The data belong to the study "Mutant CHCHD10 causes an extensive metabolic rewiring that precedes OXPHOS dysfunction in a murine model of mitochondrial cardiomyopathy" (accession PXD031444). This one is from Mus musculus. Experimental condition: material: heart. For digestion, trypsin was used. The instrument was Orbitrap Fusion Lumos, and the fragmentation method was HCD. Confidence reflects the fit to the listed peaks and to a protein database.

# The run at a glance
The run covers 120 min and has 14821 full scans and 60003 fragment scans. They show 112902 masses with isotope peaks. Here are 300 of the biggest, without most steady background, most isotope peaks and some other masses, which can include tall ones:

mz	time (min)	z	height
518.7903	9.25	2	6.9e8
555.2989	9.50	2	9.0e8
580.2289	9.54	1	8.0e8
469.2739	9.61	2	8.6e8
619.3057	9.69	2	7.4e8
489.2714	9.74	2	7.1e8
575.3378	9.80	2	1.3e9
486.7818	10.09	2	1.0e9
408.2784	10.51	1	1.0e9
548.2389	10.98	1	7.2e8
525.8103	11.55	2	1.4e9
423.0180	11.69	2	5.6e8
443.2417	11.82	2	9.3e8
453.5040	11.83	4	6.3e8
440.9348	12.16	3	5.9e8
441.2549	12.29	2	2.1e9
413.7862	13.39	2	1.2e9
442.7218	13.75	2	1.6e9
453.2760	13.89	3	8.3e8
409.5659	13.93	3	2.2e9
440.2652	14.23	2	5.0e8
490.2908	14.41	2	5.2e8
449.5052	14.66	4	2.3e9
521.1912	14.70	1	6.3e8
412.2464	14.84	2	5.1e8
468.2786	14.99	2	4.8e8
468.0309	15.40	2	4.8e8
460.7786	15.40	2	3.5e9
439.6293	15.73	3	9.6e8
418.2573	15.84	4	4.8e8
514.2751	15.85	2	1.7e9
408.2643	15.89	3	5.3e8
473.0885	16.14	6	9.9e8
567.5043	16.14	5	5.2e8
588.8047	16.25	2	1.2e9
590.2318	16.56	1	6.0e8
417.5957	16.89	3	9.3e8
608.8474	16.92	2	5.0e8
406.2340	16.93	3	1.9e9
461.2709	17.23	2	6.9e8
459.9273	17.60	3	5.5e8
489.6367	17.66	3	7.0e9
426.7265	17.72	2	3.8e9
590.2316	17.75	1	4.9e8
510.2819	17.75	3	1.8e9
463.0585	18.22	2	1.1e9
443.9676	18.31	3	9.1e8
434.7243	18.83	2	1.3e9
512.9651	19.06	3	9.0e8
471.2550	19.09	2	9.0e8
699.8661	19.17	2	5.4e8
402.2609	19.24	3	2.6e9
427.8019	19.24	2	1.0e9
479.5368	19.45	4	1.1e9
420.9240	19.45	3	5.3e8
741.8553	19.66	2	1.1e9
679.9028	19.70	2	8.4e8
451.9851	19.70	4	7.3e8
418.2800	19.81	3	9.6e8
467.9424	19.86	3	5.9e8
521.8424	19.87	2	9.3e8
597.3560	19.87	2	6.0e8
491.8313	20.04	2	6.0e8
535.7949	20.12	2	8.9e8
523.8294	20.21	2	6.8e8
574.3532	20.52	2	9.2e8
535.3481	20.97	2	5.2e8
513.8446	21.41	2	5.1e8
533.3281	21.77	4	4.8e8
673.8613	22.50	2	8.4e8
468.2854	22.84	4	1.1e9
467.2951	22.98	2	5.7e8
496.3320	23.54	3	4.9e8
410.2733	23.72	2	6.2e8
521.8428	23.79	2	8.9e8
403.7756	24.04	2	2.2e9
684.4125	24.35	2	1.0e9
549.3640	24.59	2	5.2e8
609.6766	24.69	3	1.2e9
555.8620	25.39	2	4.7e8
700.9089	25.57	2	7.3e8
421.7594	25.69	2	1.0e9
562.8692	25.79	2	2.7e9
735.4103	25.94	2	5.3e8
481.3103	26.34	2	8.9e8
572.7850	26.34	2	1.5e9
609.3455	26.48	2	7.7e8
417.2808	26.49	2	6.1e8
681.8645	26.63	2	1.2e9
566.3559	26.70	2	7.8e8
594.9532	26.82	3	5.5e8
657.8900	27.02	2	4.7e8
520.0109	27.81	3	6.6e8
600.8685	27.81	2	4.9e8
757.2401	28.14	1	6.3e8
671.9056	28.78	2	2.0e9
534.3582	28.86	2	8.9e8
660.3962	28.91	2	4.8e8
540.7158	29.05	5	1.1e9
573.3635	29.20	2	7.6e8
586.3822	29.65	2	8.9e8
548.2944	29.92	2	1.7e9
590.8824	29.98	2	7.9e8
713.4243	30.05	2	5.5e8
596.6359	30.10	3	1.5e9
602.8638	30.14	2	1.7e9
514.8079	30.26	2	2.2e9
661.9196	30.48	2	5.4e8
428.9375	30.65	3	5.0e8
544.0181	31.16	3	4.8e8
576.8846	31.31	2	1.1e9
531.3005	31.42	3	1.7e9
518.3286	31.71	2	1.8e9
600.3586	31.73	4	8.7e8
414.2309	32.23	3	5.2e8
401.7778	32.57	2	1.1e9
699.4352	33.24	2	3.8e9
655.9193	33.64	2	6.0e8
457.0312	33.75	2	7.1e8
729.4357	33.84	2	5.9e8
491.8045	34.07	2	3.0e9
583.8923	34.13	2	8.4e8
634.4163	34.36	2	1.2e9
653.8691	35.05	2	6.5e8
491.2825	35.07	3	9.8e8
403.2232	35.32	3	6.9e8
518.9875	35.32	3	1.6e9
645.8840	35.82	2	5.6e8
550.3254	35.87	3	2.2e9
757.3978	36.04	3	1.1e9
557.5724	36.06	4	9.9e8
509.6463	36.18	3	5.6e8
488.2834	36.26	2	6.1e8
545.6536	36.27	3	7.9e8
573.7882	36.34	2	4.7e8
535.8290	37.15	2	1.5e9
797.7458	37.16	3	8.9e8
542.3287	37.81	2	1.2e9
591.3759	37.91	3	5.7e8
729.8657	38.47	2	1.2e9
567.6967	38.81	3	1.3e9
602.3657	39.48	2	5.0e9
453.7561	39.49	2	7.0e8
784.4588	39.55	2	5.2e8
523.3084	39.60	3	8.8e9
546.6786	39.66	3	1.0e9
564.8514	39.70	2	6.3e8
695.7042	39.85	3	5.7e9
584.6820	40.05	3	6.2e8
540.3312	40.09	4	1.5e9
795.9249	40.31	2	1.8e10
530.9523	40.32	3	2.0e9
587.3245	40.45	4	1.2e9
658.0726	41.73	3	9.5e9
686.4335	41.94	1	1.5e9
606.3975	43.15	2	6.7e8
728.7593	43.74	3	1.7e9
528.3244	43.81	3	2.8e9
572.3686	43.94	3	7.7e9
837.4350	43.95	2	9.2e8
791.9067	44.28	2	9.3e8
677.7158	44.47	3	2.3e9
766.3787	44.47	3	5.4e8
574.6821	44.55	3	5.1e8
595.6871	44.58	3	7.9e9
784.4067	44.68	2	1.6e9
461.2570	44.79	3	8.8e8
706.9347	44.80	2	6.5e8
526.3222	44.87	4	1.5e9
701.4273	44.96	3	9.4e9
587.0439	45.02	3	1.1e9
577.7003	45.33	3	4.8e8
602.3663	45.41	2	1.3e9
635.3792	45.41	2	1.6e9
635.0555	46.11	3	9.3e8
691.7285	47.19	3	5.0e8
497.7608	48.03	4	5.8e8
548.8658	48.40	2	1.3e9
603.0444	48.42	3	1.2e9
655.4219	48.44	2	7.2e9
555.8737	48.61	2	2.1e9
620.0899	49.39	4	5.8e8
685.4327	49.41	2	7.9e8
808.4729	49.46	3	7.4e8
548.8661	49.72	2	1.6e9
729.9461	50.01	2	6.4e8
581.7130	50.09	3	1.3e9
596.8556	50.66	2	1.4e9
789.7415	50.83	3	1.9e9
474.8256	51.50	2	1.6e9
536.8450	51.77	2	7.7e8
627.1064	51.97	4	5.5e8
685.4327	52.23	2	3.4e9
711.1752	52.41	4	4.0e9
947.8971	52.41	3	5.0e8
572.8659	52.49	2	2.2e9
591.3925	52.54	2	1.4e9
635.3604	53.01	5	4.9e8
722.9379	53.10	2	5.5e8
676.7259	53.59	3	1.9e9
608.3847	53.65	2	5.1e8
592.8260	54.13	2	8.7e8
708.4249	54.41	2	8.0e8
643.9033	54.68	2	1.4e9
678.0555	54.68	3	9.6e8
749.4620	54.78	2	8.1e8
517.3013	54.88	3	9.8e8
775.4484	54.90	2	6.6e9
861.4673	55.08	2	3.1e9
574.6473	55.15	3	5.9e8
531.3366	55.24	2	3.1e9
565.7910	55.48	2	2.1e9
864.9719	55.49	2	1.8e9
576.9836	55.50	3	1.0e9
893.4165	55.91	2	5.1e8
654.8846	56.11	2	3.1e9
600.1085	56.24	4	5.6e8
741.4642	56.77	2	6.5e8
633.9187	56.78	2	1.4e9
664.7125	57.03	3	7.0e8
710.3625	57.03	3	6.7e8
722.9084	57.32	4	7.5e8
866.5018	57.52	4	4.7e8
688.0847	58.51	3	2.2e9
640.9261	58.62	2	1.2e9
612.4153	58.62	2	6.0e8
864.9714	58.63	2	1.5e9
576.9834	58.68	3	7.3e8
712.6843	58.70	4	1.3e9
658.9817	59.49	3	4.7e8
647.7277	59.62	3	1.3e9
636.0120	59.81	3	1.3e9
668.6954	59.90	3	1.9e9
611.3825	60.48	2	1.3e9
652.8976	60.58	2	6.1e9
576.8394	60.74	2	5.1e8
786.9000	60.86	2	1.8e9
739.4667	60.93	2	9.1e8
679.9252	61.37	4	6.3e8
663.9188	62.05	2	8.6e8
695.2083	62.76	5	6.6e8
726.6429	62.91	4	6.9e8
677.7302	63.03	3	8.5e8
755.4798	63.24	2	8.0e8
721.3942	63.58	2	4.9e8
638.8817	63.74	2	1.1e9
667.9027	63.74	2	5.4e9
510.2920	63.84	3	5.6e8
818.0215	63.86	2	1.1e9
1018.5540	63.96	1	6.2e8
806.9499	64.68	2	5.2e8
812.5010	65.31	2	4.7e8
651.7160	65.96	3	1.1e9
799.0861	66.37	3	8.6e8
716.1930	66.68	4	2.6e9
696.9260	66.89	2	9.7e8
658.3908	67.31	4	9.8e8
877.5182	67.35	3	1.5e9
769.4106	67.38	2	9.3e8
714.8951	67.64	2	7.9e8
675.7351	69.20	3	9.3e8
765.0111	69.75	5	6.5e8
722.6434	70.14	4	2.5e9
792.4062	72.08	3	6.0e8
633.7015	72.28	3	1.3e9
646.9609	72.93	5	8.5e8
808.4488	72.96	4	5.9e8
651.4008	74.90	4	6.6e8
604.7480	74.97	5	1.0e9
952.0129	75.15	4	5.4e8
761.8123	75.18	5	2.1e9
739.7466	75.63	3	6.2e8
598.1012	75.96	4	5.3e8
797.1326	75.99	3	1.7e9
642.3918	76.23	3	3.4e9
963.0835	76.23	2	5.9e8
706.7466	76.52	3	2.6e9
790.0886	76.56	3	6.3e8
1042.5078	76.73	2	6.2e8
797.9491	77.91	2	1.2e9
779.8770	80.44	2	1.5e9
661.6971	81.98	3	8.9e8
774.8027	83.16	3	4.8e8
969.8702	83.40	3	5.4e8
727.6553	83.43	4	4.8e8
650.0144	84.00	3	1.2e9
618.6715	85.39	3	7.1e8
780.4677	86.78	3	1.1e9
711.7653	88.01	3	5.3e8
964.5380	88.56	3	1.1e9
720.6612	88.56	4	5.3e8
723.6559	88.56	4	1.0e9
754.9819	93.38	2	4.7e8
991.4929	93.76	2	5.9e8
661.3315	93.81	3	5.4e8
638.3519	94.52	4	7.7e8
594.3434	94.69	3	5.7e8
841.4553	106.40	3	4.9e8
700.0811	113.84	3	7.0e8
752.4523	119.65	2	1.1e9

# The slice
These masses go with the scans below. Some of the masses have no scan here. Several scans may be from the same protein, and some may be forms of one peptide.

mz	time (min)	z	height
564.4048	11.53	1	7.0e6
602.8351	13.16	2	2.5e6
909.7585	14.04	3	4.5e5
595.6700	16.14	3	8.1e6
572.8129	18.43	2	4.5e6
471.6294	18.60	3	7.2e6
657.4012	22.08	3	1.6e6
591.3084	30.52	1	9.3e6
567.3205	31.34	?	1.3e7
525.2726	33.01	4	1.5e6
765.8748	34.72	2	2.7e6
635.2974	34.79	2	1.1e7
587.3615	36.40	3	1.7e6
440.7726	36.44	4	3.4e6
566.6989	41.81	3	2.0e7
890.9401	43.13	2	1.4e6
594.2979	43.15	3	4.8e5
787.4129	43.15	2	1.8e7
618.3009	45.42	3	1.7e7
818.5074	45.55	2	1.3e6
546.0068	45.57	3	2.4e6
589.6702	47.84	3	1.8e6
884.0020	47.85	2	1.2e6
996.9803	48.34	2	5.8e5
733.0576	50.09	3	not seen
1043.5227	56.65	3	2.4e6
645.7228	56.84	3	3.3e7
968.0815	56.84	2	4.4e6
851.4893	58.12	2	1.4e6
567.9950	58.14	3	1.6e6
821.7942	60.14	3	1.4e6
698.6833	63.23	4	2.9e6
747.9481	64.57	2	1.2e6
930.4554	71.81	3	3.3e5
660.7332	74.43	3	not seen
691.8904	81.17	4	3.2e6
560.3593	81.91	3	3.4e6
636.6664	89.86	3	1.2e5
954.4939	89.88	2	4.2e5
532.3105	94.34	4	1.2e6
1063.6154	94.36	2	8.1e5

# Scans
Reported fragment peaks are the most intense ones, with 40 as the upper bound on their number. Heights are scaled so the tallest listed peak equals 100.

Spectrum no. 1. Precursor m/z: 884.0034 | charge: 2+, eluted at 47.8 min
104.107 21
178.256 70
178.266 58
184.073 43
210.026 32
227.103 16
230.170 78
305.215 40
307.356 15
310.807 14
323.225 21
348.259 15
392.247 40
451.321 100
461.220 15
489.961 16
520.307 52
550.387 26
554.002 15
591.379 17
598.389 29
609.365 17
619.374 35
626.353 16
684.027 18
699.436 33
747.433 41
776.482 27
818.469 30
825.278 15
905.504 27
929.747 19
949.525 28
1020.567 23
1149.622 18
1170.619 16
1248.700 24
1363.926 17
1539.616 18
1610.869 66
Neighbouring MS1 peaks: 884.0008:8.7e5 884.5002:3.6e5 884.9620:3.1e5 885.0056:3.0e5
Peak labels: y1 +K(tmtpro) (451.321); y2 +F (598.389); y3 +T (699.436); y5 +SY (949.525); y6 +A (1020.567); b1 +(tmtpro)-S (392.247); b2 +Q (520.307); b3 +V (619.374); b4 +Q (747.433); b5 +A (818.469); b6 +S (905.504); a3 (591.379); cleaved tag (305.215)
First choice: (tmtpro)-SQVQASYTFK(tmtpro)
Conf.: very strong

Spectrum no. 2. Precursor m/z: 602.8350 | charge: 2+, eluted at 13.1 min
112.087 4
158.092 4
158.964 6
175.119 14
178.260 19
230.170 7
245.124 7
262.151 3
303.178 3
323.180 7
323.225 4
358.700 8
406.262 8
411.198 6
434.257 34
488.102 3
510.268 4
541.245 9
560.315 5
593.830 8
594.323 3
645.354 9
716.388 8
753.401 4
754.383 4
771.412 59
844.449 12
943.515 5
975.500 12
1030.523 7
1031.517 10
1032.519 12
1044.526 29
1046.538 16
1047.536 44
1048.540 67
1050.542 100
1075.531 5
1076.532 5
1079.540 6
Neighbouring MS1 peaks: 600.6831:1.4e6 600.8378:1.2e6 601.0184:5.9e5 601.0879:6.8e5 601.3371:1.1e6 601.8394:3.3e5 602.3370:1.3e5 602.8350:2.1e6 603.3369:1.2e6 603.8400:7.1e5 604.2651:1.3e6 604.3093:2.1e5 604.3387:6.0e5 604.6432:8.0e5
Peak labels: y1 +R (175.119); y2 +S (262.151); y5 +AQV (560.315); y7 +PN (771.412); b1 +(tmtpro)-E (434.257); b3 +PN (645.354); b4 +A (716.388); b5 +Q (844.449); b6 +V (943.515); y1-NH3 (158.092); y2-NH3 (245.124); y7-H2O (753.401); y7-NH3 (754.383); a1 (406.262); parent-H2O^2 (593.830); parent-NH3^2 (594.323); int. PNAQ (411.198); int. PNAQV (510.268); immonium R-NH3 (112.087)
First choice: (tmtpro)-EPNAQVSR
Conf.: very strong

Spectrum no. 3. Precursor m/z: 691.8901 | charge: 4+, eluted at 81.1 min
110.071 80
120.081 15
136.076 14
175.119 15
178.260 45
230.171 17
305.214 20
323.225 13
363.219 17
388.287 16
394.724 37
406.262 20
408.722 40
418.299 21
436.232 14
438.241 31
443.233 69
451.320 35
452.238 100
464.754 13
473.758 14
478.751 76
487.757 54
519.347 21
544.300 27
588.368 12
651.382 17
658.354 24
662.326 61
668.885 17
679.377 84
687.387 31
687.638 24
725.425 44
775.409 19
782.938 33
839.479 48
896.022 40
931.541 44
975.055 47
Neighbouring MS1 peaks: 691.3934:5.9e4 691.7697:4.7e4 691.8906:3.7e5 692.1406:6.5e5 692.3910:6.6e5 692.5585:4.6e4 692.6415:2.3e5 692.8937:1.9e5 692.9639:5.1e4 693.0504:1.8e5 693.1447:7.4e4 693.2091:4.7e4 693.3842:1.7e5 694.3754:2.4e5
Peak labels: y1 +R (175.119); y3 +FN (436.232); y5 +PE (662.326); y6 +L (775.409); y8^2 +EK(tmtpro) (668.885); y9^2 +L (725.425); y10^2 +D (782.938); y11^2 +L (839.479); y12^2 +L (896.022); y13^2 +A (931.541); y14^2 +S (975.055); b1 +(tmtpro)-I (418.299); b2 +T (519.347); b3 +C(cam) (679.377); b4^2 +H (408.722); b5^2 +S (452.238); b6^2 +A (487.757); b7^2 +L (544.300); b9^2 +LD (658.354); b5-H2O^2 (443.233); b6-H2O^2 (478.751); a3 (651.382); parent-H2O^4 (687.387); parent-NH3^4 (687.638); immonium H (110.071); immonium F (120.081); cleaved tag (305.214)
First choice: (tmtpro)-ITC(cam)HSALLDLEK(tmtpro)LPEFNR
Conf.: very strong

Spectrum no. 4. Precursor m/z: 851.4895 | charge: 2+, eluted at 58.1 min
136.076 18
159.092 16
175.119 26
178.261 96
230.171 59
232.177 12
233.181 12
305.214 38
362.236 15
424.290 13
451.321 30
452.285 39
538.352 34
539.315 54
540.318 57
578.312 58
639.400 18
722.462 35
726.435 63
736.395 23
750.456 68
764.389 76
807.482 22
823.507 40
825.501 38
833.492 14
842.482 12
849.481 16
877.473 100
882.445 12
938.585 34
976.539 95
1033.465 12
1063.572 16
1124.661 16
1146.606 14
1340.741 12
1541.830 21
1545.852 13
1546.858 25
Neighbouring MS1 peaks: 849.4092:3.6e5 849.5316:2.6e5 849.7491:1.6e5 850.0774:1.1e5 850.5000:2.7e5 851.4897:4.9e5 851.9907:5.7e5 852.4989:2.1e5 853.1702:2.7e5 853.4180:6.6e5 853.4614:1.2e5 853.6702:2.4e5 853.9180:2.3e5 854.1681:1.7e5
Peak labels: y1 +K(tmtpro) (451.321); y2 +S (538.352); y3 +T (639.400); y4 +S (726.435); y5 +V (825.501); y6 +L (938.585); y7 +W (1124.661); y9 +SE (1340.741); b1 +(tmtpro)-G (362.236); b3 +SE (578.312); b4 +W (764.389); b5 +L (877.473); b6 +V (976.539); b7 +S (1063.572); y5-H2O (807.482); b8-H2O (1146.606); a4 (736.395); a5 (849.481); parent-H2O^2 (842.482); immonium W (159.092); cleaved tag (305.214)
First choice: (tmtpro)-GSEWLVSTSK(tmtpro)
Conf.: very strong

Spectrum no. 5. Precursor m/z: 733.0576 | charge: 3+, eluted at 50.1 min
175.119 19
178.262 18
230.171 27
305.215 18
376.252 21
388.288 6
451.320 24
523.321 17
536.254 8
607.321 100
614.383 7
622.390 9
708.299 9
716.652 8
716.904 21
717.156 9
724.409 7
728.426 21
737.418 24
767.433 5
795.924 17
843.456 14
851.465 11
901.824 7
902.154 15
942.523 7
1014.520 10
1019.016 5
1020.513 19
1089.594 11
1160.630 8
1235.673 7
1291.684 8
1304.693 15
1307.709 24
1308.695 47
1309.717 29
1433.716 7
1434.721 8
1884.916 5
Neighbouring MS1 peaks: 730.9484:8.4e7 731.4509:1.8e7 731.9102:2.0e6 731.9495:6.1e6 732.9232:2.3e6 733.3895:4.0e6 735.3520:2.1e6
Peak labels: y1 +R (175.119); y5 (607.321); b8^2 (795.924); cleaved tag (305.215)
First choice: (tmtpro)-FGQYNK(tmtpro)EDPTSFR
Conf.: weak

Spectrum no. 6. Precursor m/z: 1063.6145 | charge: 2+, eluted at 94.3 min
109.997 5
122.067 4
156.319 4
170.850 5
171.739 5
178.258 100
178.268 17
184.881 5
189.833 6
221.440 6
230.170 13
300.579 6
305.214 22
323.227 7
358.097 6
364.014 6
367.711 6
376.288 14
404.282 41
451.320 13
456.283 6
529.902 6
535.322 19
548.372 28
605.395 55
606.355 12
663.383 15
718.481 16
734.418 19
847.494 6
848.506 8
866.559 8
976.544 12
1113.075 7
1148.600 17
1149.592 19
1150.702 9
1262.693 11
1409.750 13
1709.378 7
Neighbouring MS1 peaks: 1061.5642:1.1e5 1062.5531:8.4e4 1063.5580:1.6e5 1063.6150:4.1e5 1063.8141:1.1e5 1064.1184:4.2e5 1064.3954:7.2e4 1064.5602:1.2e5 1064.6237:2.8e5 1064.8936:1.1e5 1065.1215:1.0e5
Peak labels: y1 +K(tmtpro) (451.320); y2 +P (548.372); y3 +G (605.395); y4 +I (718.481); b1 +(tmtpro)-V (404.282); b2 +M (535.322); b3 +A (606.355); b4 +G (663.383); b5 +A (734.418); b6 +L (847.494); b7 +E (976.544); b9 +GD (1148.600); y9-NH3 (1262.693); a1 (376.288); cleaved tag (305.214)
First choice: (tmtpro)-VMAGALEGDIFIGPK(tmtpro)
Conf.: moderate
Other contenders: (tmtpro)-VMAGALEGDLFIGPK(tmtpro) (very weak)
Leucine and isoleucine cannot be told apart here.

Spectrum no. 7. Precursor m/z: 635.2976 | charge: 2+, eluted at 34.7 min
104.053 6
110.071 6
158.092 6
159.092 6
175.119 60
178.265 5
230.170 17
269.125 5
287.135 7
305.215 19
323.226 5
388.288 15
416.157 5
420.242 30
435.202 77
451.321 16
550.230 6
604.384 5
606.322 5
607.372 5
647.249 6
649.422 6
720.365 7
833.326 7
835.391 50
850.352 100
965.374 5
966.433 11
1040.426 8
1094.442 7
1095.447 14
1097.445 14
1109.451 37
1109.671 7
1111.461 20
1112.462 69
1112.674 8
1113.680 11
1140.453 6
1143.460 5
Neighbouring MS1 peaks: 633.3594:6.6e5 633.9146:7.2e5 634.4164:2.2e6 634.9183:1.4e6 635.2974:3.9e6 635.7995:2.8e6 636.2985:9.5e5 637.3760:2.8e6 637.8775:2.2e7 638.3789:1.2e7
Peak labels: y1 +R (175.119); y3 +ME (435.202); y4 +D (550.230); y6 +WN (850.352); b1 +(tmtpro)-D (420.242); b2 +W (606.322); b3 +N (720.365); b4 +D (835.391); b5 +M (966.433); y1-NH3 (158.092); y2-NH3 (287.135); y5-NH3 (647.249); y6-NH3 (833.326); int. WND (416.157); immonium M (104.053); immonium W (159.092); cleaved tag (305.215)
First choice: (tmtpro)-DWNDMER
Conf.: very strong

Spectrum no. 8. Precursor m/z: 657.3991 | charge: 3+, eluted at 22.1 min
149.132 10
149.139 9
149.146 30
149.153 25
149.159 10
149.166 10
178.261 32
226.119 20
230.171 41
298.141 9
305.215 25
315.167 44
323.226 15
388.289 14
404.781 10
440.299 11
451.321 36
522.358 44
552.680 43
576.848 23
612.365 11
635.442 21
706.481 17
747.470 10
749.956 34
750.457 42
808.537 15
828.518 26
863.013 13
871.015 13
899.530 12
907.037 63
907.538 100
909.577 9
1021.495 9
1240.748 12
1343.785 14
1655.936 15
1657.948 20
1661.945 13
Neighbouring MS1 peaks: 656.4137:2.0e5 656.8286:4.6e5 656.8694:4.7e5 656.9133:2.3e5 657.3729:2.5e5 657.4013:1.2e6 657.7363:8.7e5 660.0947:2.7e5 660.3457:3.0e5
Peak labels: y3 +PQA (315.167); y4 +K(tmtpro) (747.470); b2^2 +(tmtpro)-K(tmtpro)A (404.781); b3^2 +A (440.299); b6^2 +SGE (576.848); b7^2 +A (612.365); b8^2 +K(tmtpro) (828.518); y3-NH3 (298.141); cleaved tag (305.215)
First choice: (tmtpro)-K(tmtpro)AASGEAK(tmtpro)PQA
Conf.: very strong

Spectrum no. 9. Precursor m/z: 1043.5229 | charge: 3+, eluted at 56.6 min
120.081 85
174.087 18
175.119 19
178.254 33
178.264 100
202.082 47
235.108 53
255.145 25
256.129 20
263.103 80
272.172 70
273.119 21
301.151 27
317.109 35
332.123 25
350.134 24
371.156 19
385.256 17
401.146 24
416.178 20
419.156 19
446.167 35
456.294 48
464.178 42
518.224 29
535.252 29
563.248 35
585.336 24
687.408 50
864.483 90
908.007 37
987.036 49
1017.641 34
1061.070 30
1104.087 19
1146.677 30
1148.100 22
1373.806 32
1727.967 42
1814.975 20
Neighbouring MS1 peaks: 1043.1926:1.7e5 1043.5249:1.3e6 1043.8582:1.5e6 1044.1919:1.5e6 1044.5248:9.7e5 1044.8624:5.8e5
Peak labels: y1 +R (175.119); y2 +P (272.172); y3 +L (385.256); y4 +A (456.294); y5 +E (585.336); y6 +K(tmtpro) (1017.641); y7 +E (1146.677); y9 +NI (1373.806); y9^2 (687.408); y13 (1727.967); y13^2 (864.483); y14^2 +S (908.007); y16^2 +GT (987.036); y18^2 +SF (1104.087); b2 +FD (263.103); b3 +S (350.134); b4 +N (464.178); b5 +V (563.248); y2-NH3 (255.145); b3-H2O (332.123); b4-H2O (446.167); a2 (235.108); a5 (535.252); int. SN-CO (174.087); int. SN (202.082); int. SPA (256.129); int. SGQ (273.119); int. SNV (301.151); int. DSN (317.109); int. DSNV (416.178); immonium F (120.081)
First choice: FDSNVSGQSSFGTSPAADNIEK(tmtpro)EALPR
Conf.: very strong

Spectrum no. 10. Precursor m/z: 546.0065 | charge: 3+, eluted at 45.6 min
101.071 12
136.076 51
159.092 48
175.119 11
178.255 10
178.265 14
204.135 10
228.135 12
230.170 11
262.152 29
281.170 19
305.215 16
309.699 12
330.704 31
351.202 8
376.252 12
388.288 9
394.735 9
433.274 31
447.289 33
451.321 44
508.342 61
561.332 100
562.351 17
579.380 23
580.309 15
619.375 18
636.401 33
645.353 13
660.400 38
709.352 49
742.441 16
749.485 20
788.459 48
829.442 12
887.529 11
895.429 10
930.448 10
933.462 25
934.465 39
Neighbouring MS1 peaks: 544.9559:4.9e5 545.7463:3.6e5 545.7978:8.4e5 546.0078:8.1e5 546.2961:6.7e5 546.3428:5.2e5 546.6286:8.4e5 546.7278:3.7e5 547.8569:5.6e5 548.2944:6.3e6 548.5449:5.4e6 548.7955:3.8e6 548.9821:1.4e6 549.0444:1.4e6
Peak labels: y1 +K(tmtpro) (451.321); y2 +G (508.342); y3 +Q (636.401); y4 +L (749.485); b2 +(tmtpro)-GA (433.274); b3 +Q (561.332); b4 +V (660.400); b5 +Q (788.459); b6 +V (887.529); y3-NH3 (619.375); int. QV (228.135); immonium Q (101.071); cleaved tag (305.215)
First choice: (tmtpro)-GAQVQVLQGK(tmtpro)
Conf.: very strong

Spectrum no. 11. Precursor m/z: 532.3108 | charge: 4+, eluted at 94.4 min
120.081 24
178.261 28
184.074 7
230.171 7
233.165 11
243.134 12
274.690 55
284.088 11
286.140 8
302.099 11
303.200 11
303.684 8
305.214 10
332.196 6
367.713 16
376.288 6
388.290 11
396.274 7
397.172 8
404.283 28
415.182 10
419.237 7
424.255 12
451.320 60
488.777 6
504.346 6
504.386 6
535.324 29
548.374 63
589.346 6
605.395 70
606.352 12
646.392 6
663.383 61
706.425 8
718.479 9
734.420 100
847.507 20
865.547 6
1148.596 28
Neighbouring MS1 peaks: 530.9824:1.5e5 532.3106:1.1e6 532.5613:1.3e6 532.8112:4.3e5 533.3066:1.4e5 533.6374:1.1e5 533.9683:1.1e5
Peak labels: y1 +K(tmtpro) (451.320); y2 +P (548.374); y2^2 (274.690); y3 +G (605.395); y3^2 (303.200); y4 +I (718.479); y5 +F (865.547); b1 +(tmtpro)-V (404.283); b2 +M (535.324); b4 +AG (663.383); b5 +A (734.420); b6 +L (847.507); b9 +EGD (1148.596); a1 (376.288); a5 (706.425); int. LE (243.134); int. EGD-H2O (284.088); int. GDI (286.140); int. EGD (302.099); int. LEGD (415.182); immonium F (120.081); cleaved tag (305.214)
First choice: (tmtpro)-VMAGALEGDIFIGPK(tmtpro)
Conf.: moderate
Other contenders: (tmtpro)-VMAGALEGDLFIGPK(tmtpro) (very weak)
Leucine and isoleucine cannot be told apart here.

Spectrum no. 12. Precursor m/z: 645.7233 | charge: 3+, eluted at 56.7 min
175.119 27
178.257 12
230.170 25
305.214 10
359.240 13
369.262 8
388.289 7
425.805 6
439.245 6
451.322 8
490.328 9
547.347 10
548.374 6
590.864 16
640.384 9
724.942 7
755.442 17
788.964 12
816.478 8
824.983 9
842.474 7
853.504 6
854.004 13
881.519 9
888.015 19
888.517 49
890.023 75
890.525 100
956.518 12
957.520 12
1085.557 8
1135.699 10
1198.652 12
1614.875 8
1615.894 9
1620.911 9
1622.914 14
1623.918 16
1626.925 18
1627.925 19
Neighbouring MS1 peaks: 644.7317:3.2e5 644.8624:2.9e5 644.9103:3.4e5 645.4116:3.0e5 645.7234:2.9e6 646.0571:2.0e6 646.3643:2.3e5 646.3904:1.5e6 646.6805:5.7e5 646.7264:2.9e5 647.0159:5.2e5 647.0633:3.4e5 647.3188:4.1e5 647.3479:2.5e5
Peak labels: y1 +R (175.119); y3 +AL (359.240); y7 (755.442); y8 +S (842.474); y9 +N (956.518); y10 +E (1085.557); y11 +L (1198.652); b1^2 +(tmtpro)-K(tmtpro) (369.262); b2^2 +L (425.805); b3^2 +E (490.328); b4^2 +N (547.347); b5^2 +S (590.864); b9^2 (788.964); y6-H2O (640.384); cleaved tag (305.214); y9 13C (957.520)
First choice: (tmtpro)-K(tmtpro)LENSPLGEALR
Conf.: very strong

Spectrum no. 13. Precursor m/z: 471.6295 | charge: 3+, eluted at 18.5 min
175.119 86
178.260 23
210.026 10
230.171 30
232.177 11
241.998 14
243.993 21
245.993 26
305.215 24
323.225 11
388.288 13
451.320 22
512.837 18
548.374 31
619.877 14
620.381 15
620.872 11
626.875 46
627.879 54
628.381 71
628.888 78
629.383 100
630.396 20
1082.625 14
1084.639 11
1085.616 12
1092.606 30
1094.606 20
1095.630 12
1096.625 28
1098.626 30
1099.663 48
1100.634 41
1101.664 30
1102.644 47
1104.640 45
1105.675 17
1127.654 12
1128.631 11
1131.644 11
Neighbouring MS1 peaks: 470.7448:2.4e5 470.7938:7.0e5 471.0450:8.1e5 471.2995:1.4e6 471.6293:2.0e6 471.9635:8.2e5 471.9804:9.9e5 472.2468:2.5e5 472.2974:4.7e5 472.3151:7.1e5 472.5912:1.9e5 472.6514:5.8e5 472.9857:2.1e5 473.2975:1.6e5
Peak labels: y1 +R (175.119); b4^2 (512.837); b6^2 +VD (619.877); cleaved tag (305.215); b6^2 13C (620.381)
First choice: (tmtpro)-K(tmtpro)VTSVDR
Conf.: moderate
Other contenders: (tmtpro)-K(tmtpro)GTETLR (very weak)
More than one sequence is compatible with the scan.

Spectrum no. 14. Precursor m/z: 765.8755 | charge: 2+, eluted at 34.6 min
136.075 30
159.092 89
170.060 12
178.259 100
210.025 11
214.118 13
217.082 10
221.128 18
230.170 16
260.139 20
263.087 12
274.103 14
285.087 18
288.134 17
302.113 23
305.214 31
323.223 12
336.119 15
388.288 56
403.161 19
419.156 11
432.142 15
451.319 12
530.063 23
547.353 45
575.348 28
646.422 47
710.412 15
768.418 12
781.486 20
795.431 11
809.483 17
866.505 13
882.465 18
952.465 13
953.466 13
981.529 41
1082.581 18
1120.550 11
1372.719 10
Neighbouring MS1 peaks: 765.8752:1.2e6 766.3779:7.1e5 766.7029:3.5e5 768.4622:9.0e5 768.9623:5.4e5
Peak labels: y2 +DE (263.087); b2 +VN (214.118); b3 +K(tmtpro) (646.422); b4 +Y (809.483); b5 +G (866.505); b6 +D (981.529); b7 +T (1082.581); a4 (781.486); int. GDT (274.103); int. YGD (336.119); int. DTW (403.161); int. NK(tmtpro)Y (710.412); int. K(tmtpro)YGD (768.418); immonium Y (136.075); immonium W (159.092); cleaved tag (305.214)
First choice: VNK(tmtpro)YGDTWDE
Conf.: very strong

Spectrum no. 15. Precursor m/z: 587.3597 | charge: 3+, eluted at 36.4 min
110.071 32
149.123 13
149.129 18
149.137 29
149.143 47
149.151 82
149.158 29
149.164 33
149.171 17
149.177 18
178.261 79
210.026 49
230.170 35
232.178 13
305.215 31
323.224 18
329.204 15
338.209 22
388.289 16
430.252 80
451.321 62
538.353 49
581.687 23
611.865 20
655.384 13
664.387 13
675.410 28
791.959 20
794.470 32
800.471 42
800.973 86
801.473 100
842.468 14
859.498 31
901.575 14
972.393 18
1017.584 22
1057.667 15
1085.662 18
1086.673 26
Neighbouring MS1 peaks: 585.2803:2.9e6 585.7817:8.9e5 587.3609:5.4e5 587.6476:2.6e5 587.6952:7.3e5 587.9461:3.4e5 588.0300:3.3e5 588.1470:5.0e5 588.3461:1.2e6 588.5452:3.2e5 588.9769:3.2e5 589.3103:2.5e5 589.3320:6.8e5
Peak labels: y1 +K(tmtpro) (451.321); y2 +S (538.353); y3 +H (675.410); y3^2 (338.209); y5 +IL (901.575); b5 (859.498); b5^2 (430.252); b7 +IL (1085.662); b8^2 +H (611.865); b9^2 +S (655.384); y3-H2O^2 (329.204); b5-NH3 (842.468); a7 (1057.667); parent-NH3^3 (581.687); immonium H (110.071); cleaved tag (305.215)
First choice: (tmtpro)-SRPVDILHSK(tmtpro)
Conf.: strong

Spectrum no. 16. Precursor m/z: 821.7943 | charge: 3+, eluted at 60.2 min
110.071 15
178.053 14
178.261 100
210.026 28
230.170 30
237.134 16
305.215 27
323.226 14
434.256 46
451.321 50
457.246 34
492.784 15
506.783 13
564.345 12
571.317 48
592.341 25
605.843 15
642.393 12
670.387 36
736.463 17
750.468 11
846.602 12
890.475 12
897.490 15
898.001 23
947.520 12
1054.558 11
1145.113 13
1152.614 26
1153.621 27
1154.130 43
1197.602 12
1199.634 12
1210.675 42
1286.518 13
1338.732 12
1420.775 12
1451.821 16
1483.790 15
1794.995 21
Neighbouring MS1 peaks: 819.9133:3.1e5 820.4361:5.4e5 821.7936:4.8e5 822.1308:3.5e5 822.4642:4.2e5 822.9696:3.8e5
Peak labels: y1 +K(tmtpro) (451.321); y3 +RE (736.463); y7 (1210.675); y7^2 (605.843); y8 +Q (1338.732); y9 +L (1451.821); y12^2 +WGV (897.490); b1 +(tmtpro)-E (434.256); b2 +H (571.317); b3 +V (670.387); b5^2 +WG (457.246); b6^2 +V (506.783); a3 (642.393); immonium H (110.071); cleaved tag (305.215)
First choice: (tmtpro)-EHVWGVLQPVYDREK(tmtpro)
Conf.: very strong

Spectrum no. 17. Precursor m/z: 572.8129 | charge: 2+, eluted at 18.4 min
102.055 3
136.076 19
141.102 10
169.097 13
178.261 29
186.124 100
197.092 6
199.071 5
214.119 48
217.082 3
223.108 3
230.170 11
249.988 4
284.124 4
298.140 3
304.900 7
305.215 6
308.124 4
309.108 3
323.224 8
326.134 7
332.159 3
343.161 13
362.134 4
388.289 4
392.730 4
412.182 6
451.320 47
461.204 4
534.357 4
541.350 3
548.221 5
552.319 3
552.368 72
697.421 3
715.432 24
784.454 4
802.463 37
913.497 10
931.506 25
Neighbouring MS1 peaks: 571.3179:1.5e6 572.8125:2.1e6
Peak labels: y1 +K(tmtpro) (451.320); y2 +T (552.368); y3 +Y (715.432); y4 +S (802.463); y5 +E (931.506); b2 +NV (214.119); b3 +E (343.161); y2-H2O (534.357); y3-H2O (697.421); y4-H2O (784.454); y4-H2O^2 (392.730); y5-H2O (913.497); b2-NH3 (197.092); b3-NH3 (326.134); b4-H2O (412.182); a2 (186.124); int. ES-H2O (199.071); int. ES (217.082); immonium E (102.055); immonium Y (136.076); cleaved tag (305.215)
First choice: NVESYTK(tmtpro)
Conf.: very strong

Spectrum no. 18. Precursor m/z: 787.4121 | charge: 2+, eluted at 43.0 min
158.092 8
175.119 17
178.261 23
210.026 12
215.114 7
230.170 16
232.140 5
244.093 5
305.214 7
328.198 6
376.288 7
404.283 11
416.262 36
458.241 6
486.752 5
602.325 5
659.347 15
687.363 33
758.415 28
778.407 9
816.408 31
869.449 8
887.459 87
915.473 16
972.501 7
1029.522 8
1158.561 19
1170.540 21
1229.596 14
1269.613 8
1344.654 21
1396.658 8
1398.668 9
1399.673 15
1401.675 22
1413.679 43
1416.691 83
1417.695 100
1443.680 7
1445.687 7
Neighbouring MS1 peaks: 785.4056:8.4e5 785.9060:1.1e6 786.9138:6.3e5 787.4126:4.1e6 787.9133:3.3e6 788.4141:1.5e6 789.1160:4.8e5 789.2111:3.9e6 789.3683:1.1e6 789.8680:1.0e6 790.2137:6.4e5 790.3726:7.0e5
Peak labels: y1 +R (175.119); y2 +G (232.140); y6 (659.347); b6 (778.407); b7 +H (915.473); b7^2 (458.241); b12 (1399.673); y1-NH3 (158.092); y2-NH3 (215.114); cleaved tag (305.214)
First choice: (tmtpro)-QGSGSGHSPSRGR
Conf.: weak

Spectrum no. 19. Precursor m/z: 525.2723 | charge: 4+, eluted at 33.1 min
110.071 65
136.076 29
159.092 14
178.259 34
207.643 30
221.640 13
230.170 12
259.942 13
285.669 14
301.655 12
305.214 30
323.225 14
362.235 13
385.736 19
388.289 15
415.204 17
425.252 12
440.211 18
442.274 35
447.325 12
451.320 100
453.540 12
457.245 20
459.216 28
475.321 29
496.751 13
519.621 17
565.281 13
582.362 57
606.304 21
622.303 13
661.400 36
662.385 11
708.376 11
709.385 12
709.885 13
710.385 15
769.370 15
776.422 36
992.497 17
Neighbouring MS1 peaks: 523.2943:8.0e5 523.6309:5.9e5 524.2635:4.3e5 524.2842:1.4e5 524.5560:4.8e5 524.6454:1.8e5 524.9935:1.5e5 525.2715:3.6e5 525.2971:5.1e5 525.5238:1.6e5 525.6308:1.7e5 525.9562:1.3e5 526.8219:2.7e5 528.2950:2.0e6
Peak labels: y1 +K(tmtpro) (451.320); y2 +M (582.362); b1 +(tmtpro)-H (442.274); b1^2 (221.640); b2^2 +C(cam) (301.655); b4^2 +YN (440.211); b5 +I (992.497); b5^2 (496.751); b6^2 +H (565.281); b7^2 +N (622.303); b7^3 (415.204); immonium H (110.071); immonium Y (136.076); cleaved tag (305.214)
First choice: (tmtpro)-HC(cam)YNIHNC(cam)IMK(tmtpro)
Conf.: very strong

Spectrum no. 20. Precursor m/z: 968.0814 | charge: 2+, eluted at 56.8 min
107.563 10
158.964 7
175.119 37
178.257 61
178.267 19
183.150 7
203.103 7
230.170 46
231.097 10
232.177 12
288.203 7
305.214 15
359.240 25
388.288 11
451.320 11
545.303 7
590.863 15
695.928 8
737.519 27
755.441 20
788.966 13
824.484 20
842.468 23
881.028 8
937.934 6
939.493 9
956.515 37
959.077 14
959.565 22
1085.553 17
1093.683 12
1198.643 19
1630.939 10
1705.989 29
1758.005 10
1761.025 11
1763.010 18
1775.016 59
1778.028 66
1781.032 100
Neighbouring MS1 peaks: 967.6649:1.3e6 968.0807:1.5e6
Same neutral mass as scan 12, in a different charge state and at about the same time. Shared peaks include scan 12's b9^2, y1, y3, y7, y8, y9, y10 and y11.
Peak labels: y1 +R (175.119); y2 +L (288.203); y3 +A (359.240); y5 +GE (545.303); y7 +PL (755.441); y8 +S (842.468); y9 +N (956.515); y10 +E (1085.553); y11 +L (1198.643); b1 +(tmtpro)-K(tmtpro) (737.519); b4 +LEN (1093.683); b7^2 +SPL (695.928); b9^2 +GE (788.966); b10^2 +A (824.484); b11 +L (1761.025); b11^2 (881.028); y9-NH3 (939.493); b10-NH3 (1630.939); parent-H2O^2 (959.077); parent-NH3^2 (959.565); cleaved tag (305.214)
First choice: (tmtpro)-K(tmtpro)LENSPLGEALR
Conf.: very strong

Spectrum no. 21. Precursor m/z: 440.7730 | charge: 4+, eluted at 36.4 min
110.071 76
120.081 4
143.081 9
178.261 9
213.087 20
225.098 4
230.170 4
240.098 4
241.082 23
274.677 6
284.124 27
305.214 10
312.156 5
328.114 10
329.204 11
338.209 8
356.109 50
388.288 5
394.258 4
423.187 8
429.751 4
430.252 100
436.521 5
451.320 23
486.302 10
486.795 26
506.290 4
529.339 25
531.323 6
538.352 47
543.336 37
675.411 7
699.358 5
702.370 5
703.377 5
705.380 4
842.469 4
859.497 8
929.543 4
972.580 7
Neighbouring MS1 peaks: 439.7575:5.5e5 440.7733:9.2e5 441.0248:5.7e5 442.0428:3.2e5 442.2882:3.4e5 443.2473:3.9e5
The same neutral mass as scan 15, at another charge and at about the same time. Shared peaks include that scan's b5, b5^2, y1, y2, y3 and y3^2.
Peak labels: y1 +K(tmtpro) (451.320); y2 +S (538.352); y3 +H (675.411); y3^2 (338.209); b2^2 +(tmtpro)-SR (274.677); b5 +PVD (859.497); b5^2 (430.252); b6 +I (972.580); b6^2 (486.795); b7^2 +L (543.336); y3-H2O^2 (329.204); b2-NH3 (531.323); b5-NH3 (842.469); int. HS (225.098); int. PVD (312.156); immonium H (110.071); cleaved tag (305.214)
First choice: (tmtpro)-SRPVDILHSK(tmtpro)
Conf.: very strong

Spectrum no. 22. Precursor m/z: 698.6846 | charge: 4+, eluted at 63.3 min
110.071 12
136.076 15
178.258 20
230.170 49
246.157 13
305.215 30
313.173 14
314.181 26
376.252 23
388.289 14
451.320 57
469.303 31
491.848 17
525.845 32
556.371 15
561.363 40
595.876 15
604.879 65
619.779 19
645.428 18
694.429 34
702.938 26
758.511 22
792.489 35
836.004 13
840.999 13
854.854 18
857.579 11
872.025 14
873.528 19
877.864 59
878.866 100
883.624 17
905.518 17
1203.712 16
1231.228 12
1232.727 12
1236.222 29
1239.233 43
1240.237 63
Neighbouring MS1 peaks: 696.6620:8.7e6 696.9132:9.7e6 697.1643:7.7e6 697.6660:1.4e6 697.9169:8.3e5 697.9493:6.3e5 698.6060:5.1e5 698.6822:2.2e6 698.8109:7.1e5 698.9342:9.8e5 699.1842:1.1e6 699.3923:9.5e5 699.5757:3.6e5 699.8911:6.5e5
Peak labels: y1 +K(tmtpro) (451.320); y2 +K(tmtpro) (883.624); y3^2 +V (491.848); y4^2 +E (556.371); y6^2 +FE (694.429); y8^2 +PV (792.489); y9^2 +S (836.004); b1 +(tmtpro)-A (376.252); b3^2 +K(tmtpro)E (469.303); b4^2 +L (525.845); b5^2 +A (561.363); b6^2 +S (604.879); b8^2 +PV (702.938); b10^2 +FE (840.999); b11^2 +E (905.518); b6-H2O^2 (595.876); cleaved tag (305.215)
First choice: (tmtpro)-AK(tmtpro)ELASPVFEEVK(tmtpro)K(tmtpro)
Conf.: very strong

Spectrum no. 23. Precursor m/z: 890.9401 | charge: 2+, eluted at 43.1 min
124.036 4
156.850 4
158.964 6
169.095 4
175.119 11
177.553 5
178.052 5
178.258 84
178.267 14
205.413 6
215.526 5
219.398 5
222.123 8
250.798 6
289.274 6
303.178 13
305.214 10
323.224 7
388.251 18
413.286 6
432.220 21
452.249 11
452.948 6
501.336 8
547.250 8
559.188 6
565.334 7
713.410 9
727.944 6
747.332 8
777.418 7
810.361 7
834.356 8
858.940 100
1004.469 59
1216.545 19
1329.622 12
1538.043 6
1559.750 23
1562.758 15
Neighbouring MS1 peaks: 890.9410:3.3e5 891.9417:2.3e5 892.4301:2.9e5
Peak labels: y1 +R (175.119); y2 +Q (303.178); y3 +E (432.220); y4 +D (547.250); y6 +AE (747.332); y7 +S (834.356); y9 +GL (1004.469); y11 +PD (1216.545); y12 +L (1329.622); b1 +(tmtpro)-M(ox) (452.249); b2 +L (565.334); b4 +PD (777.418); b2-CH4SO (501.336); parent-CH4SO^2 (858.940); cleaved tag (305.214)
First choice: (tmtpro)-M(ox)LPDGLSAEDEQR
Conf.: very strong

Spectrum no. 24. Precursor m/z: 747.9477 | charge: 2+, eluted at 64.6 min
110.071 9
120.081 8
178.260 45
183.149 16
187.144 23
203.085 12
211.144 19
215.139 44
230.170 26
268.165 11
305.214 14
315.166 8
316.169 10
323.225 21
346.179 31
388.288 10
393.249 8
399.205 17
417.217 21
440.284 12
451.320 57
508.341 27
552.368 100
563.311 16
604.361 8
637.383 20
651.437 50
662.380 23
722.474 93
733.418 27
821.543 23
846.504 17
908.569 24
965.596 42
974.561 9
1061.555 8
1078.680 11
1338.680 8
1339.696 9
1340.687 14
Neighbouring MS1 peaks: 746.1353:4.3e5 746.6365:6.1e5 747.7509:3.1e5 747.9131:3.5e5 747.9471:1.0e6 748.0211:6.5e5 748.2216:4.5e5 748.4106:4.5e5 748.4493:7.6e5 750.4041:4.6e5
Peak labels: y1 +K(tmtpro) (451.320); y2 +T (552.368); y3 +V (651.437); y4 +A (722.474); y5 +V (821.543); y6 +S (908.569); y7 +G (965.596); y8 +L (1078.680); b2 +TL (215.139); b3 +M (346.179); b4 +A (417.217); b4-H2O (399.205); a2 (187.144); int. MA (203.085); int. GSVA (315.166); int. LMA (316.169); cleaved tag (305.214)
First choice: TLMALGSVAVTK(tmtpro)
Conf.: very strong

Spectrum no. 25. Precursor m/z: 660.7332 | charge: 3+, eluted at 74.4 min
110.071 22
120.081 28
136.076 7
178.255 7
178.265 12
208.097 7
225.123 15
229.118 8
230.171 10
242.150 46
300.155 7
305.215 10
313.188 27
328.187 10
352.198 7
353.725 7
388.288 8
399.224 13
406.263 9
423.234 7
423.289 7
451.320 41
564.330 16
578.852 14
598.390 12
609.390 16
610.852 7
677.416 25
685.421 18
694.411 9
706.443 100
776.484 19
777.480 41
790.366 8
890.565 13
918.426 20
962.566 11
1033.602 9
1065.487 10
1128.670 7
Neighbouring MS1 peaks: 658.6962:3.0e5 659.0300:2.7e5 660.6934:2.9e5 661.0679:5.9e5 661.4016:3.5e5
Peak labels: y1 +K(tmtpro) (451.320); y3 +GT (609.390); y4 +P (706.443); y4^2 (353.725); y5 +A (777.480); y6 +L (890.565); y8 +TH (1128.670); b2 +LQ (242.150); b3 +A (313.188); b2-NH3 (225.123); int. VE (229.118); int. AVE (300.155); int. VEV (328.187); int. ITH (352.198); int. AVEV (399.224); int. THLA (423.234); immonium H (110.071); cleaved tag (305.215)
First choice: LQAVEVVITHLAPGTK(tmtpro)
Conf.: very strong

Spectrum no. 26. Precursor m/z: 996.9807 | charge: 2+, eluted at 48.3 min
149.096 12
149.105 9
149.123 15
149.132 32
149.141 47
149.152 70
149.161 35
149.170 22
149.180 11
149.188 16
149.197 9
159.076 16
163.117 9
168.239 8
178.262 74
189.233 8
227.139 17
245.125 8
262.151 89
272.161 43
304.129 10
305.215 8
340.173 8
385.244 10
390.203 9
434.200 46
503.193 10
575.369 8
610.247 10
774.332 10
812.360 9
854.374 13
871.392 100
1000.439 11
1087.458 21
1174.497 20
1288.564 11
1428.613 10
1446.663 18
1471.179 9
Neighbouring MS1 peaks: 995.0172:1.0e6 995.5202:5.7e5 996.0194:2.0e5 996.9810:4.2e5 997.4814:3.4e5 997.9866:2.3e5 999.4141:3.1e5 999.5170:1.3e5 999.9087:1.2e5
Peak labels: y2 +SR (262.151); y4 +GD (434.200); y7 +PQD (774.332); y8 +P (871.392); y9 +E (1000.439); y10 +S (1087.458); y11 +S (1174.497); b2 +SA (159.076); b3 +L (272.161); b4 +L (385.244); y2-NH3 (245.125); y8-NH3 (854.374); y14-NH3 (1428.613); int. PPQDGD (610.247)
First choice: SALLYGTLSSEPPQDGDSR
Conf.: very strong

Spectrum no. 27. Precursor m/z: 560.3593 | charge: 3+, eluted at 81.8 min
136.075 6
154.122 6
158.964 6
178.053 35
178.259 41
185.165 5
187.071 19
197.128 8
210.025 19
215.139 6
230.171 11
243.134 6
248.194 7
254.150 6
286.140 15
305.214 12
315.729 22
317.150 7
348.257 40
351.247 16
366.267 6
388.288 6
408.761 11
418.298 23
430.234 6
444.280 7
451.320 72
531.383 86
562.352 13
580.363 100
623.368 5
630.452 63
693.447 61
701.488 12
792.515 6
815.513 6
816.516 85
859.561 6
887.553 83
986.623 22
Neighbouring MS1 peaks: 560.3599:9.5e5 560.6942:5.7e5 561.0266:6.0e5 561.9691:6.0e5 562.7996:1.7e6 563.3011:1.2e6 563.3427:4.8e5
Peak labels: y1 +K(tmtpro) (451.320); y2 +E (580.363); y3 +I (693.447); y4 +V (792.515); b1 +(tmtpro)-L (418.298); b2 +L (531.383); b3 +V (630.452); b4 +A (701.488); b5 +D (816.516); b6 +A (887.553); b7 +V (986.623); y2-H2O (562.352); a6 (859.561); int. AD (187.071); int. IE-CO (215.139); int. IE (243.134); int. VAD (286.140); cleaved tag (305.214)
First choice: (tmtpro)-LLVADAVIEK(tmtpro)
Conf.: very strong

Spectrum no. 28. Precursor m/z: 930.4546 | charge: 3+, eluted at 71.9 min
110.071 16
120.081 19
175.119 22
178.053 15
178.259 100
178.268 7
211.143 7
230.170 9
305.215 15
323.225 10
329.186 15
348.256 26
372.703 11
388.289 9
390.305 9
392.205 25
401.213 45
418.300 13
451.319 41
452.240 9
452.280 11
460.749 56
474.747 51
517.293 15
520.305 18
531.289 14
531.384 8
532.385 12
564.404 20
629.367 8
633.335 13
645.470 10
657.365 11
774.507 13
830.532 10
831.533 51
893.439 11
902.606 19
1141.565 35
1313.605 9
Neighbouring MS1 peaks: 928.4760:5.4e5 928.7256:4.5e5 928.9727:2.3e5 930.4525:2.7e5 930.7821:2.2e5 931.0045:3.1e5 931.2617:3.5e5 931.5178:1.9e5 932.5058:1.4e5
Peak labels: y1 +R (175.119); b2 +(tmtpro)-TN (520.305); b3 +H (657.365); b3^2 (329.186); b4^2 +S (372.703); b5^2 +G (401.213); b6^2 +F (474.747); b7^2 +L (531.289); b9^2 +FG (633.335); y12-CH4SO (1141.565); y14-CH4SO (1313.605); b5-H2O^2 (392.205); a3 (629.367); immonium H (110.071); immonium F (120.081); cleaved tag (305.215)
First choice: (tmtpro)-TNHSGFLFGFGDGGGGPTQTM(ox)LDR
Conf.: strong

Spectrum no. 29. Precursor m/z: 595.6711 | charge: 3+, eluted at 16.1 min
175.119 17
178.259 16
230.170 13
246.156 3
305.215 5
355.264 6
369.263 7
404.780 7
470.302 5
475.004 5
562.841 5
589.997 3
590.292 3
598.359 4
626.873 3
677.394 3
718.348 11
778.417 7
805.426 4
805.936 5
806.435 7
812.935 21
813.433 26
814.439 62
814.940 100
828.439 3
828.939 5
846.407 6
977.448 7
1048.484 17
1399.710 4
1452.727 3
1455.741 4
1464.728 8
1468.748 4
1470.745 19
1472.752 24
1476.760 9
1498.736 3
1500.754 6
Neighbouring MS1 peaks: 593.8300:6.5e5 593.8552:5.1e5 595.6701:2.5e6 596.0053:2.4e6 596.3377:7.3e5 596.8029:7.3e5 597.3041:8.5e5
Peak labels: y1 +R (175.119); y5 (590.292); y7 +GA (718.348); y8 +Q (846.407); y9 +M (977.448); y10 +A (1048.484); b1^2 +(tmtpro)-K(tmtpro) (369.263); b2^2 +A (404.780); b3^2 +M (470.302); b5^2 +QG (562.841); b6^2 +A (598.359); b7^2 +G (626.873); b8^2 +T (677.394); parent-NH3^3 (589.997); cleaved tag (305.215)
First choice: (tmtpro)-K(tmtpro)AMQGAGTQER
Conf.: very strong

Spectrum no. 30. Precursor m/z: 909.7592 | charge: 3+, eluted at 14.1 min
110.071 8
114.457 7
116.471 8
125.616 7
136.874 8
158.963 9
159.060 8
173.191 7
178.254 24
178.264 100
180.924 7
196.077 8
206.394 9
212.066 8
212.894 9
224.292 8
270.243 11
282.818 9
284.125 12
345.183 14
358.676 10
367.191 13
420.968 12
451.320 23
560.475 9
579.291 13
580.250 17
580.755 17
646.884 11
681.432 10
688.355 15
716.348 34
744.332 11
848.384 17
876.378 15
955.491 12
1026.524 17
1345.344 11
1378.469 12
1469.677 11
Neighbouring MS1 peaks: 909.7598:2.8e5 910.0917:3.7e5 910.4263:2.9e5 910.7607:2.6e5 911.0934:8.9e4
Peak labels: y1 +K(tmtpro) (451.320); y5 (955.491); y6 +A (1026.524); b3 +(tmtpro)-C(cam)GG (579.291); b4 +H (716.348); b4^2 (358.676); b5 +C(cam) (876.378); b8^2 +PGE (580.250); a4 (688.355); a5 (848.384); int. PGE (284.125); immonium H (110.071); b8^2 13C (580.755)
First choice: (tmtpro)-C(cam)GGHC(cam)PGEAQQSQAC(cam)DTQK(tmtpro)
Conf.: strong

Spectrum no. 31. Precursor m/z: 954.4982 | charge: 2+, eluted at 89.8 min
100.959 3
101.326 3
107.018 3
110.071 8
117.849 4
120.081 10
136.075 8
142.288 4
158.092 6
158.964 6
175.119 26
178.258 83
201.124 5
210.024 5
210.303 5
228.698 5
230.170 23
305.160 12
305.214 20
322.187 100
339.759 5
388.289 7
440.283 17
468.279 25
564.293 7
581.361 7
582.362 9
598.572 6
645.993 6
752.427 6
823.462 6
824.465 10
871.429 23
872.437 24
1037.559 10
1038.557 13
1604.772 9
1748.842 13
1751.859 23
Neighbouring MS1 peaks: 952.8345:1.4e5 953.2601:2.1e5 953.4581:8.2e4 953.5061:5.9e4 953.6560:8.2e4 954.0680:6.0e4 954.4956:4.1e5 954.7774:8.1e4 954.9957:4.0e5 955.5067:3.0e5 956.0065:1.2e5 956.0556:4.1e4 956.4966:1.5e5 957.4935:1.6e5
Peak labels: y1 +R (175.119); y2 +F (322.187); y7 (871.429); b1 +(tmtpro)-Y (468.279); b2 +L (581.361); b4 +GN (752.427); b5 +A (823.462); b7 +VD (1037.559); y1-NH3 (158.092); y2-NH3 (305.160); a1 (440.283); int. LS (201.124); immonium F (120.081); immonium Y (136.075); cleaved tag (305.214); y7 13C (872.437); b7 13C (1038.557)
First choice: (tmtpro)-YLGNAVDLSSFDFR
Conf.: very strong

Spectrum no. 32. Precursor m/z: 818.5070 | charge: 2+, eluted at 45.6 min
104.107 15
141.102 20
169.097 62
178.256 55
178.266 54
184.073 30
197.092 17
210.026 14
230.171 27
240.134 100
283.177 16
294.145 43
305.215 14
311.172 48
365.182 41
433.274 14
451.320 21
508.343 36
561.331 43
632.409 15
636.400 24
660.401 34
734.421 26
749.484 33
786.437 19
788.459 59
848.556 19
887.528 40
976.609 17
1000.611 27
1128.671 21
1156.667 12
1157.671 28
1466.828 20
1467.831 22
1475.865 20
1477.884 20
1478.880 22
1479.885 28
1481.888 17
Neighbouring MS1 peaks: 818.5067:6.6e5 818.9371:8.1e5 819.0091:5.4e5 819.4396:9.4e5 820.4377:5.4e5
Same neutral mass as scan 10, in a different charge state and at about the same time. Shared peaks include scan 10's b3, b4, b5, b6, y1, y2, y3 and y4.
Peak labels: y1 +K(tmtpro) (451.320); y2 +G (508.343); y3 +Q (636.400); y4 +L (749.484); y5 +V (848.556); y6 +Q (976.609); b2 +(tmtpro)-GA (433.274); b3 +Q (561.331); b4 +V (660.401); b5 +Q (788.459); b6 +V (887.528); b7 +L (1000.611); b8 +Q (1128.671); a4 (632.409); cleaved tag (305.215)
First choice: (tmtpro)-GAQVQVLQGK(tmtpro)
Conf.: very strong

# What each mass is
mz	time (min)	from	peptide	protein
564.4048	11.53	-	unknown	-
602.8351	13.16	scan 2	(tmtpro)-EPNAQVSR	Ociad1
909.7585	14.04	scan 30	(tmtpro)-C(cam)GGHC(cam)PGEAQQSQAC(cam)DTQK(tmtpro)	Cfp
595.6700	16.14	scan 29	(tmtpro)-K(tmtpro)AMQGAGTQER	Anxa7
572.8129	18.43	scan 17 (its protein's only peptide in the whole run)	NVESYTK(tmtpro)	Rpn1 (rests on one peptide)
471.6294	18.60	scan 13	(tmtpro)-K(tmtpro)VTSVDR (uncertain)	Ndufaf1, if the peptide is right
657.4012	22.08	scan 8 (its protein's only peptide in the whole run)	(tmtpro)-K(tmtpro)AASGEAK(tmtpro)PQA	H1-2 (rests on one peptide)
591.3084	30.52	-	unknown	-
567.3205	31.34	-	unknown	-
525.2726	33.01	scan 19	(tmtpro)-HC(cam)YNIHNC(cam)IMK(tmtpro)	Cfp
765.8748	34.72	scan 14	VNK(tmtpro)YGDTWDE	Ociad1
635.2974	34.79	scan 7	(tmtpro)-DWNDMER	Actr1b (or a close relative)
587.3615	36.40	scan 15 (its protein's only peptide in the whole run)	(tmtpro)-SRPVDILHSK(tmtpro)	Ermn (rests on one peptide)
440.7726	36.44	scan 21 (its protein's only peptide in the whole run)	(tmtpro)-SRPVDILHSK(tmtpro)	Ermn (rests on one peptide)
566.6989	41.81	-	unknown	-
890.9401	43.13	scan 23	(tmtpro)-M(ox)LPDGLSAEDEQR	Nudt8
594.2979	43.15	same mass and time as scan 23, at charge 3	(tmtpro)-M(ox)LPDGLSAEDEQR	Nudt8
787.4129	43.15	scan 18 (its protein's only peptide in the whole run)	(tmtpro)-QGSGSGHSPSRGR (uncertain)	HRNR of Homo sapiens, a contaminant, if the peptide is right (rests on one peptide)
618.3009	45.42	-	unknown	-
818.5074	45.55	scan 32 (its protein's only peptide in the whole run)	(tmtpro)-GAQVQVLQGK(tmtpro)	Svil (rests on one peptide)
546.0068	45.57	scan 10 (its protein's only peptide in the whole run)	(tmtpro)-GAQVQVLQGK(tmtpro)	Svil (rests on one peptide)
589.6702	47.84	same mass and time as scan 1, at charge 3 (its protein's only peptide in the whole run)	(tmtpro)-SQVQASYTFK(tmtpro)	Fcgr2 (or a close relative) (rests on one peptide)
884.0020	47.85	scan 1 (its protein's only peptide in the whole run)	(tmtpro)-SQVQASYTFK(tmtpro)	Fcgr2 (or a close relative) (rests on one peptide)
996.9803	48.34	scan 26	SALLYGTLSSEPPQDGDSR	Ndufaf1
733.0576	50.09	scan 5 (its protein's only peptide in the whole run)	(tmtpro)-FGQYNK(tmtpro)EDPTSFR (only a guess)	Sec23b, if the peptide is right (rests on one peptide)
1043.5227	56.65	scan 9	FDSNVSGQSSFGTSPAADNIEK(tmtpro)EALPR	Ociad1
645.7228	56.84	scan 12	(tmtpro)-K(tmtpro)LENSPLGEALR	Ociad1
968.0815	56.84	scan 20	(tmtpro)-K(tmtpro)LENSPLGEALR	Ociad1
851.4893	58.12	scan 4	(tmtpro)-GSEWLVSTSK(tmtpro)	Ears2
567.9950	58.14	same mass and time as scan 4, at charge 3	(tmtpro)-GSEWLVSTSK(tmtpro)	Ears2
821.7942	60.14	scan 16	(tmtpro)-EHVWGVLQPVYDREK(tmtpro)	Nudt8
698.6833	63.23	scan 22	(tmtpro)-AK(tmtpro)ELASPVFEEVK(tmtpro)K(tmtpro)	Wars2
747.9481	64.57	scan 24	TLMALGSVAVTK(tmtpro)	Tagln3
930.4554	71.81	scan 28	(tmtpro)-TNHSGFLFGFGDGGGGPTQTM(ox)LDR	Man2c1
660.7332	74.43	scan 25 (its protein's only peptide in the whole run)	LQAVEVVITHLAPGTK(tmtpro)	Carhsp1 (rests on one peptide)
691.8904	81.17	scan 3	(tmtpro)-ITC(cam)HSALLDLEK(tmtpro)LPEFNR	Ears2
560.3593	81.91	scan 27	(tmtpro)-LLVADAVIEK(tmtpro)	Wars2
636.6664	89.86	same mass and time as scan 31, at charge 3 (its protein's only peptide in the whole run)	(tmtpro)-YLGNAVDLSSFDFR	Mbd2 (rests on one peptide)
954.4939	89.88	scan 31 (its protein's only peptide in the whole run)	(tmtpro)-YLGNAVDLSSFDFR	Mbd2 (rests on one peptide)
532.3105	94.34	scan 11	(tmtpro)-VMAGALEGDIFIGPK(tmtpro) (I or L uncertain)	Actr1b (or a close relative)
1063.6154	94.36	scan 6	(tmtpro)-VMAGALEGDIFIGPK(tmtpro) (I or L uncertain)	Actr1b (or a close relative)

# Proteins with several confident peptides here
- Scans 2, 9, 12, 14 and 20: 4 peptides of OCIA domain-containing protein 1 (Ociad1, Q9CRD0). These scans cover residues 9-16, 104-115, 134-160 and 238-247 of its 247 residues.
- Scans 3 and 4: 2 peptides of Nondiscriminating glutamyl-tRNA synthetase EARS2, mitochondrial (Ears2, Q9CXJ1). These scans cover residues 247-256 and 339-356 of its 523 residues.
- Scans 6, 7 and 11: 2 peptides of Beta-centractin (Actr1b, Q8R5C5). These scans cover residues 47-61 and 82-88 of its 376 residues. Each could also come from a close relative.
- Scans 16 and 23: 2 peptides of Mitochondrial coenzyme A diphosphatase NUDT8 (Nudt8, Q9CR24). These scans cover residues 1-13 and 97-111 of its 210 residues.
- Scans 19 and 30: 2 peptides of Properdin (Cfp, P11680). These scans cover residues 166-184 and 364-374 of its 464 residues.
- Scans 22 and 27: 2 peptides of Tryptophan--tRNA ligase, mitochondrial (Wars2, Q9CYK1). These scans cover residues 304-313 and 342-355 of its 360 residues.